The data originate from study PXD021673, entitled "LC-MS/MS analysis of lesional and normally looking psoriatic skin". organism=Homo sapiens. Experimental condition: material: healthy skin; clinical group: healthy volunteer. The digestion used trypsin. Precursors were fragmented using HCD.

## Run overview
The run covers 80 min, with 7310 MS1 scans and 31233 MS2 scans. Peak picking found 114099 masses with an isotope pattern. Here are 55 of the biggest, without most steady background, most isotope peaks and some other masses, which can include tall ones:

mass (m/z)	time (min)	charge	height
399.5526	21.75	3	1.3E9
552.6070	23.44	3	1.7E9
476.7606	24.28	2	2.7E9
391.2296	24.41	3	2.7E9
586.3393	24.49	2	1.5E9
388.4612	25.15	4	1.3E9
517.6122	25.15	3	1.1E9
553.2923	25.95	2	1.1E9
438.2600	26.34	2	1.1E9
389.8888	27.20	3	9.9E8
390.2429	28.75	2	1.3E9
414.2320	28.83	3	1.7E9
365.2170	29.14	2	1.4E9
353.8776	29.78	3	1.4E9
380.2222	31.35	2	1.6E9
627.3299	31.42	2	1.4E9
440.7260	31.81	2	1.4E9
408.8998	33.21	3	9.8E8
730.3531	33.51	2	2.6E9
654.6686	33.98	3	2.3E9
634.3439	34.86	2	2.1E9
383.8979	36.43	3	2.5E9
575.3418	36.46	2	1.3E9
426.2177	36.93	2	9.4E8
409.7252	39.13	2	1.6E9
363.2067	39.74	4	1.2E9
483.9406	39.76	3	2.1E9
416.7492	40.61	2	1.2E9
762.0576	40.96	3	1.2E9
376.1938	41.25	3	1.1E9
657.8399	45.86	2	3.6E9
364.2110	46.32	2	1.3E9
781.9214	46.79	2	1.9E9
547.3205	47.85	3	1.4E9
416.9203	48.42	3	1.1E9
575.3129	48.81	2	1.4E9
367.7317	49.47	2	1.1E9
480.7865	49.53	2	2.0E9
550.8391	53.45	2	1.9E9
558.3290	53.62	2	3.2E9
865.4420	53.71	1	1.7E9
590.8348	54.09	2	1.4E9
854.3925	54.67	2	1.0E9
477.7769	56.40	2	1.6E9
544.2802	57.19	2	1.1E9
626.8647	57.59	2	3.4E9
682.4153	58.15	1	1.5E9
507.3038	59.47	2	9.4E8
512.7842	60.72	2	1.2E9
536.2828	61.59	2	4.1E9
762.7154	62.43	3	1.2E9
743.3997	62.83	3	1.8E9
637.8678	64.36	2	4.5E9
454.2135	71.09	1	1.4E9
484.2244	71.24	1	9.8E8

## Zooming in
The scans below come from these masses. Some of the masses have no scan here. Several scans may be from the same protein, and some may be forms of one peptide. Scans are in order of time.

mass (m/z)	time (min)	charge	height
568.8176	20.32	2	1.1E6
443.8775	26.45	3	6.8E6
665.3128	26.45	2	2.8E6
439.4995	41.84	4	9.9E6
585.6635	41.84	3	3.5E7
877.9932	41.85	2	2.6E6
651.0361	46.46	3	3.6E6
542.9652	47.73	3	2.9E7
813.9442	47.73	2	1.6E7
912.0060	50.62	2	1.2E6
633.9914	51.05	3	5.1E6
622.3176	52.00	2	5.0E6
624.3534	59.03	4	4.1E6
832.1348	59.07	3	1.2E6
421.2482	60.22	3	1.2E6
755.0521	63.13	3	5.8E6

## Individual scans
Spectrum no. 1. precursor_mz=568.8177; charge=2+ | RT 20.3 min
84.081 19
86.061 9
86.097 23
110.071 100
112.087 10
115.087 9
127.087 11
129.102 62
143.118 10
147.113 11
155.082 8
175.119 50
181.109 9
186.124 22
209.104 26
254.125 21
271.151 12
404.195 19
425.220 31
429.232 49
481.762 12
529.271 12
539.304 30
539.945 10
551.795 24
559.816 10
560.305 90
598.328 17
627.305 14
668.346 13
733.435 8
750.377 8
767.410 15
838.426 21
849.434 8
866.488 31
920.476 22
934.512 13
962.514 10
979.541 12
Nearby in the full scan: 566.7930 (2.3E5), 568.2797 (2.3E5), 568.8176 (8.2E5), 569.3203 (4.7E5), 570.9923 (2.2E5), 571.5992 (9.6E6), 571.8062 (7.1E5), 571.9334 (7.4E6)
Interpreted peaks: 175.119: y1, 539.304: y4, 668.346: y5, 767.410: y6, 866.488: y7, 271.151: b2, 598.328: b5, 849.434: b7, 425.220: b7^2+, 962.514: b8, 481.762: b8^2+, 254.125: b2-NH3, 559.816: prec-H2O^2+, 560.305: prec-NH3^2+, 86.097: imm(L/I), 110.071: imm(H), 112.087: imm(R-NH3)
Best hit: NRVVEHNIR 99%
Protein: 26S proteasome non-ATPase regulatory subunit 12 (PSMD12, O00232)

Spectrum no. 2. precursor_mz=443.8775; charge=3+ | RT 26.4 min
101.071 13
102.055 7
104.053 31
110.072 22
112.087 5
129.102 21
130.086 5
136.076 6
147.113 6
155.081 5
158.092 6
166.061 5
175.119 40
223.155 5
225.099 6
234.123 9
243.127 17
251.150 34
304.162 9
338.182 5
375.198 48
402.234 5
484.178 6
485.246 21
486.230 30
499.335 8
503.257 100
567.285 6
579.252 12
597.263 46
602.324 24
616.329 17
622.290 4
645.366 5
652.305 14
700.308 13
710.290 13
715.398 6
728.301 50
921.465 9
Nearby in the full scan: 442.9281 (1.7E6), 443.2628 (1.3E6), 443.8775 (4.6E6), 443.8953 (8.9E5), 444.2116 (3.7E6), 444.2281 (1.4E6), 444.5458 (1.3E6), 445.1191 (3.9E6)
Interpreted peaks: 175.119: y1, 304.162: y2, 375.198: y3, 503.257: y4, 602.324: y5, 251.150: b2, 338.182: b3, 597.263: b6, 728.301: b7, 158.092: y1-NH3, 485.246: y4-H2O, 486.230: y4-NH3, 243.127: y4-H2O^2+, 579.252: b6-H2O, 710.290: b7-H2O, 223.155: a2, 700.308: a7, 225.099: int HS, 101.071: imm(Q), 102.055: imm(E), 104.053: imm(M), 110.072: imm(H), 112.087: imm(R-NH3)
Best hit: LHSGSDMVQAER 99%
Protein: Complement C3 (C3, P01024)

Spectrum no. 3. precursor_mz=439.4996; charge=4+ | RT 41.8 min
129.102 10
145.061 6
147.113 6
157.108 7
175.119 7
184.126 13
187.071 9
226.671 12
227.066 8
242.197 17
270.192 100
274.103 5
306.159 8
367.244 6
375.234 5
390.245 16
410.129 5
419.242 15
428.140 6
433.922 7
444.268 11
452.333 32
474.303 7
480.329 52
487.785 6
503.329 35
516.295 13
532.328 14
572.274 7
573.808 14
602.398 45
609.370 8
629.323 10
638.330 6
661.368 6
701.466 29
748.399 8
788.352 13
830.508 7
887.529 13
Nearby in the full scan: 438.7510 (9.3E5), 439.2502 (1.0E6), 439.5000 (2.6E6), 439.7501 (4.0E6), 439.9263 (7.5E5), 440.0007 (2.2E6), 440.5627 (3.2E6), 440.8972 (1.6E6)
Interpreted peaks: 147.113: y1, 390.245: y3, 503.329: y4, 602.398: y5, 701.466: y6, 830.508: y7, 887.529: y8, 444.268: y8^2+, 487.785: y9^2+, 516.295: y10^2+, 573.808: y11^2+, 638.330: y12^2+, 270.192: b2, 367.244: b3, 184.126: b3^2+, 480.329: b4, 609.370: b5, 129.102: y1-H2O, 629.323: y12-H2O^2+, 175.119: b3-H2O^2+, 242.197: a2, 452.333: a4, 145.061: int GS, 187.071: int GE, 274.103: int SGE
Best hit: RIPIEDGSGEVVLSRK 99%
Protein: Complement C3 (C3, P01024)

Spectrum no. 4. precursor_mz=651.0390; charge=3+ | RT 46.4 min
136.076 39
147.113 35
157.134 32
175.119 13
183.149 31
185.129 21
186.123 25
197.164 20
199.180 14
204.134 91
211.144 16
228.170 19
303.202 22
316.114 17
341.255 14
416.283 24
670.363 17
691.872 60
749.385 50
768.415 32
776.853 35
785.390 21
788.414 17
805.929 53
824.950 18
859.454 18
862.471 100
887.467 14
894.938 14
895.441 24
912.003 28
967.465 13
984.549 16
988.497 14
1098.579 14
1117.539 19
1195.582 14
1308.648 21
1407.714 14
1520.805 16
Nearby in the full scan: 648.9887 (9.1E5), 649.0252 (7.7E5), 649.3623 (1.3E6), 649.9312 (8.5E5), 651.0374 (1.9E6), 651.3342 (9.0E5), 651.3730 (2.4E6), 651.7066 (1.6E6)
Interpreted peaks: 147.113: y1, 204.134: y2, 303.202: y3, 416.283: y4, 984.549: y9, 1098.579: y10, 691.872: y13^2+, 749.385: y14^2+, 805.929: y15^2+, 862.471: y16^2+, 912.003: y17^2+, 228.170: b2, 341.255: b3, 768.415: b14^2+, 824.950: b15^2+, 186.123: y2-H2O, 211.144: b2-NH3, 316.114: int AED
Best hit: KVLLDGVQNPRAEDLVGK 99%
Protein: Complement C3 (C3, P01024)

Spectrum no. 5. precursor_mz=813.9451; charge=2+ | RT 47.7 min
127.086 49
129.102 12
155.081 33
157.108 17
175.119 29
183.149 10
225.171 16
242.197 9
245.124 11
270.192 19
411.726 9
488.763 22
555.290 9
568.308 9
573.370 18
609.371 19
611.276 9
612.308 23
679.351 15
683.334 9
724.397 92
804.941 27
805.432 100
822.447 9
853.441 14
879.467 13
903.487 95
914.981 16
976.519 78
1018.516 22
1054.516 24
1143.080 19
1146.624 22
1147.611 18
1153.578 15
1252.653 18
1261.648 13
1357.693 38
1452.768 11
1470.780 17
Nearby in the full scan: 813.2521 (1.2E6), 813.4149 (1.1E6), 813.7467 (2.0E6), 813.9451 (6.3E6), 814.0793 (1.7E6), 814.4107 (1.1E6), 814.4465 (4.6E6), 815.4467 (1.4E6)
Relative to scan 3, the neutral mass is about 128.09 Da lighter. The peaks in common include scan 3's b2 and b5. Shifted by that mass: that scan's y6 to 573.370 (y5 here).
Interpreted peaks: 175.119: y1, 573.370: y5, 903.487: y9, 1018.516: y10, 1357.693: y13, 679.351: y13^2+, 1470.780: y14, 270.192: b2, 609.371: b5, 724.397: b6, 1054.516: b10, 1153.578: b11, 1252.653: b12, 1452.768: b14, 157.108: y1-H2O, 245.124: y2-NH3, 242.197: a2, 804.941: prec-H2O^2+, 805.432: prec-NH3^2+
Best hit: RIPIEDGSGEVVLSR 99%
Protein: Complement C3 (C3, P01024)

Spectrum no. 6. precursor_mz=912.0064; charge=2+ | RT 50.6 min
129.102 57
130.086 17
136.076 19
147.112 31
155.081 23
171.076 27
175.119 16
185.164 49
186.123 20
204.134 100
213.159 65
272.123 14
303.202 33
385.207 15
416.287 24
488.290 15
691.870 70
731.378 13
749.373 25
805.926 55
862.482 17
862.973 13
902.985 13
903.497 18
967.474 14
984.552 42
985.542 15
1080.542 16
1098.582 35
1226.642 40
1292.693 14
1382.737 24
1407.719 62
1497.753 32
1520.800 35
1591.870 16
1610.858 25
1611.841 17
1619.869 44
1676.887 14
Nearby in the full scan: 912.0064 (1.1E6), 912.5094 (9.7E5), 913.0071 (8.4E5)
Compared with scan 4, the neutral mass is about 128.10 Da lighter. The peaks in common include scan 4's y1, y2, y3, y4, y9, y10, y13^2+ and y15^2+. Moved by the same mass: scan 4's b3 to 213.159 (b2 here).
Interpreted peaks: 147.112: y1, 204.134: y2, 303.202: y3, 416.287: y4, 984.552: y9, 1098.582: y10, 1226.642: y11, 1382.737: y13, 691.870: y13^2+, 1497.753: y14, 1610.858: y15, 805.926: y15^2+, 213.159: b2, 1292.693: b12, 1407.719: b13, 1520.800: b14, 1619.869: b15, 1676.887: b16, 129.102: y1-H2O, 130.086: y1-NH3, 186.123: y2-H2O, 185.164: a2, 1591.870: a15, 903.497: prec-NH3^2+, 272.123: int DGV, 385.207: int LDGV
Best hit: VLLDGVQNPRAEDLVGK 99%
Protein: Complement C3 (C3, P01024)

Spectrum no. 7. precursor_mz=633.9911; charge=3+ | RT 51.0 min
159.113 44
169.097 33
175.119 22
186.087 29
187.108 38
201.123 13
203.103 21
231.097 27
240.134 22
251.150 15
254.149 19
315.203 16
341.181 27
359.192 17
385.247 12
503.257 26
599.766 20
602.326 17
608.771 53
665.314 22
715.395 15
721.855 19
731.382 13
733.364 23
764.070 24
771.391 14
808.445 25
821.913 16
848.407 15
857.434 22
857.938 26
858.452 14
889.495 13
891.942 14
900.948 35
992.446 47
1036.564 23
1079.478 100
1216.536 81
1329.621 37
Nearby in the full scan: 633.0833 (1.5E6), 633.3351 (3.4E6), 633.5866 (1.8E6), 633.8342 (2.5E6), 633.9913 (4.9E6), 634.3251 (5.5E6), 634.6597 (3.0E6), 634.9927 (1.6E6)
Relative to scan 2, the neutral mass is about 570.34 Da heavier. The peaks in common include scan 2's y1, y4 and y5.
Interpreted peaks: 175.119: y1, 503.257: y4, 602.326: y5, 733.364: y6, 992.446: y9, 1079.478: y10, 1216.536: y11, 608.771: y11^2+, 1329.621: y12, 665.314: y12^2+, 721.855: y13^2+, 771.391: y14^2+, 821.913: y15^2+, 857.434: y16^2+, 900.948: y17^2+, 187.108: b2, 359.192: b4, 599.766: y11-H2O^2+, 891.942: y17-H2O^2+, 169.097: b2-H2O, 240.134: b3-H2O, 341.181: b4-H2O, 159.113: a2, 201.123: int TV, 251.150: int LH, 385.247: int ATVI, 857.938: y16^2+ isotope
Best hit: VSATVILHSGSDMVQAER 99%
Protein: Complement C3 (C3, P01024)

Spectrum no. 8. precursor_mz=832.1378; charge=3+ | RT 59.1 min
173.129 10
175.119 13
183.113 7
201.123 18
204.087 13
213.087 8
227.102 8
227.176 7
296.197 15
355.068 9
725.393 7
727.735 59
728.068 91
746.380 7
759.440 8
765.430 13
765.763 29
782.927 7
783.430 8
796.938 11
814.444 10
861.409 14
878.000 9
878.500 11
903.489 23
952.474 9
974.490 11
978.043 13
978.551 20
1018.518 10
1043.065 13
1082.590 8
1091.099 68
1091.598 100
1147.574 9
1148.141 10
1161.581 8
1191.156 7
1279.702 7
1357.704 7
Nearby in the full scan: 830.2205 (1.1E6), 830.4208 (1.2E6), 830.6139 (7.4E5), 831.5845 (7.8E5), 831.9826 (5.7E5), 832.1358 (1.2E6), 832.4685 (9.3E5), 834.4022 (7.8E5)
Compared with scan 5, this peptide measures about 867.52 Da heavier. The peaks in common include scan 5's y1, y9, y10 and y13.
Interpreted peaks: 175.119: y1, 759.440: y7, 903.489: y9, 1018.518: y10, 1147.574: y11, 1357.704: y13, 878.000: y16^2+, 978.043: y18^2+, 1091.099: y20^2+, 727.735: y20^3+, 765.430: y21^3+, 1191.156: y22^2+, 201.123: b2, 1082.590: y20-NH3^2+, 183.113: b2-H2O, 296.197: b3-H2O, 173.129: a2, 728.068: y20^3+ isotope, 765.763: y21^3+ isotope, 878.500: y16^2+ isotope, 978.551: y18^2+ isotope, 1091.598: y20^2+ isotope
Best hit: ISLPESLKRIPIEDGSGEVVLSR 99%
Protein: Complement C3 (C3, P01024)

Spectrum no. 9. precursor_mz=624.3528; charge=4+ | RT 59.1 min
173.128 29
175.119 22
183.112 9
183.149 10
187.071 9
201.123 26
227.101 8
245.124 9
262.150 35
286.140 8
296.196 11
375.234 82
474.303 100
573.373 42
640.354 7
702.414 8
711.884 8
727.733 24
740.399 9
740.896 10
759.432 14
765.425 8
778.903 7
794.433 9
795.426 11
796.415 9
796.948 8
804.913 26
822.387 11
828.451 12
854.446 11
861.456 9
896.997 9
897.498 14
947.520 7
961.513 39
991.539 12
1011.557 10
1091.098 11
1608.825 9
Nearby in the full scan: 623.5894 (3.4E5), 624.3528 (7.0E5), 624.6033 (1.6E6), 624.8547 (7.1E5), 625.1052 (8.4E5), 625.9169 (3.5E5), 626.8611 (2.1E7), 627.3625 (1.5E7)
The same neutral mass as scan 8, at another charge and at about the same time. Shared peaks include that scan's b2, y1, y7, y20^2+, y20^3+ and y21^3+.
Interpreted peaks: 175.119: y1, 262.150: y2, 375.234: y3, 474.303: y4, 573.373: y5, 702.414: y6, 759.432: y7, 1091.098: y20^2+, 727.733: y20^3+, 765.425: y21^3+, 794.433: y22^3+, 201.123: b2, 896.997: b17^2+, 961.513: b18^2+, 245.124: y2-NH3, 828.451: y8-H2O, 183.112: b2-H2O, 296.196: b3-H2O, 173.128: a2, 187.071: int GE, 227.101: int PE, 286.140: int GEV, 897.498: b17^2+ isotope
Best hit: ISLPESLKRIPIEDGSGEVVLSR 90%
Protein: Complement C3 (C3, P01024)

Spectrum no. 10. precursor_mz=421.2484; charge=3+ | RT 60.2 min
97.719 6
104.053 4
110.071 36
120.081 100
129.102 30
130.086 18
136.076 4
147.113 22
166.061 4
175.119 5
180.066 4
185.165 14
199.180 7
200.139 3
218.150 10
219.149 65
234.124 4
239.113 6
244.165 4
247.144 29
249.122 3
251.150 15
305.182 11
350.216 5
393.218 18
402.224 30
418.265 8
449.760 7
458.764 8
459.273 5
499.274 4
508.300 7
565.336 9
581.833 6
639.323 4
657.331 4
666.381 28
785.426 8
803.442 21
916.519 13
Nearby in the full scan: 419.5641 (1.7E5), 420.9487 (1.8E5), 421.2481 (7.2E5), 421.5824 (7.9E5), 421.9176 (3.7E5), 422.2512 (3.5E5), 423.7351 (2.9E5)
Interpreted peaks: 147.113: y1, 218.150: y2, 305.182: y3, 418.265: y4, 565.336: y5, 666.381: y6, 803.442: y7, 402.224: y7^2+, 916.519: y8, 458.764: y8^2+, 508.300: y9^2+, 581.833: y10^2+, 247.144: b2, 129.102: y1-H2O, 130.086: y1-NH3, 200.139: y2-H2O, 785.426: y7-H2O, 393.218: y7-H2O^2+, 449.760: y8-H2O^2+, 219.149: a2, 239.113: int HT, 249.122: int TF, 251.150: int LH, 350.216: int VLH, 110.071: imm(H), 120.081: imm(F)
Best hit: VFVLHTFLSAK 99%
Protein: Beta-2-syntrophin (SNTB2, Q13425)

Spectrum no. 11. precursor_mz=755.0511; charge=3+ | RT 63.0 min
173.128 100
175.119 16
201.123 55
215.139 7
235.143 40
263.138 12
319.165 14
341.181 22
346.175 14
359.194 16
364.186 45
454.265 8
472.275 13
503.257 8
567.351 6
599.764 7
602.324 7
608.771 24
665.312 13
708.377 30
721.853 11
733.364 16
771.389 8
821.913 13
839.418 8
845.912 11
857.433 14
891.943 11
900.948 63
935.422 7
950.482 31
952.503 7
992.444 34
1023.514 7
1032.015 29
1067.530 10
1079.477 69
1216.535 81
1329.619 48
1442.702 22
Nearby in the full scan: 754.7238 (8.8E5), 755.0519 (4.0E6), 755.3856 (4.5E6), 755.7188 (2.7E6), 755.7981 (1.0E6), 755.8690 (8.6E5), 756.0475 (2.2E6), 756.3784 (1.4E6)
Compared with scan 7, the neutral mass is about 363.18 Da heavier. The peaks in common include that scan's y11^2+, y12, y12^2+, y13^2+, y14^2+, y15^2+, y16^2+ and y17^2+.
Interpreted peaks: 175.119: y1, 503.257: y4, 602.324: y5, 733.364: y6, 935.422: y8, 992.444: y9, 1079.477: y10, 1216.535: y11, 608.771: y11^2+, 1329.619: y12, 665.312: y12^2+, 1442.702: y13, 721.853: y13^2+, 771.389: y14^2+, 821.913: y15^2+, 857.433: y16^2+, 900.948: y17^2+, 950.482: y18^2+, 1032.015: y19^2+, 201.123: b2, 364.186: b3, 708.377: b14^2+, 599.764: y11-H2O^2+, 891.943: y17-H2O^2+, 346.175: b3-H2O, 173.128: a2, 235.143: int YV-CO, 263.138: int YV, 359.194: int VSAT
Best hit: SLYVSATVILHSGSDMVQAER 99%
Protein: Complement C3 (C3, P01024)

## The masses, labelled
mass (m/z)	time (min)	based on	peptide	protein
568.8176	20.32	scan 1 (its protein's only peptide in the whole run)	NRVVEHNIR	PSMD12 (rests on one peptide)
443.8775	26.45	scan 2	LHSGSDMVQAER	C3
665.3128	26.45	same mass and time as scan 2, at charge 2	LHSGSDMVQAER	C3
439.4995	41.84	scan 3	RIPIEDGSGEVVLSRK	C3
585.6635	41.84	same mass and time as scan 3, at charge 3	RIPIEDGSGEVVLSRK	C3
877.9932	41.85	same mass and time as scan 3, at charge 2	RIPIEDGSGEVVLSRK	C3
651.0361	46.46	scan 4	KVLLDGVQNPRAEDLVGK	C3
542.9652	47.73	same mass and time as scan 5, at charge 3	RIPIEDGSGEVVLSR	C3
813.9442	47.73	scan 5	RIPIEDGSGEVVLSR	C3
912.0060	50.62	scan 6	VLLDGVQNPRAEDLVGK	C3
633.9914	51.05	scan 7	VSATVILHSGSDMVQAER	C3
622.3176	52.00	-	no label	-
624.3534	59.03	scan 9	ISLPESLKRIPIEDGSGEVVLSR	C3
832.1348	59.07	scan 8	ISLPESLKRIPIEDGSGEVVLSR	C3
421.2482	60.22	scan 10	VFVLHTFLSAK	SNTB2
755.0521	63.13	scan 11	SLYVSATVILHSGSDMVQAER	C3

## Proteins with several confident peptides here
- Scans 2, 3, 4, 5, 6, 7, 8, 9 and 11: 8 peptides of Complement C3 (C3, P01024). These scans cover residues 282-343 of its 1663 residues.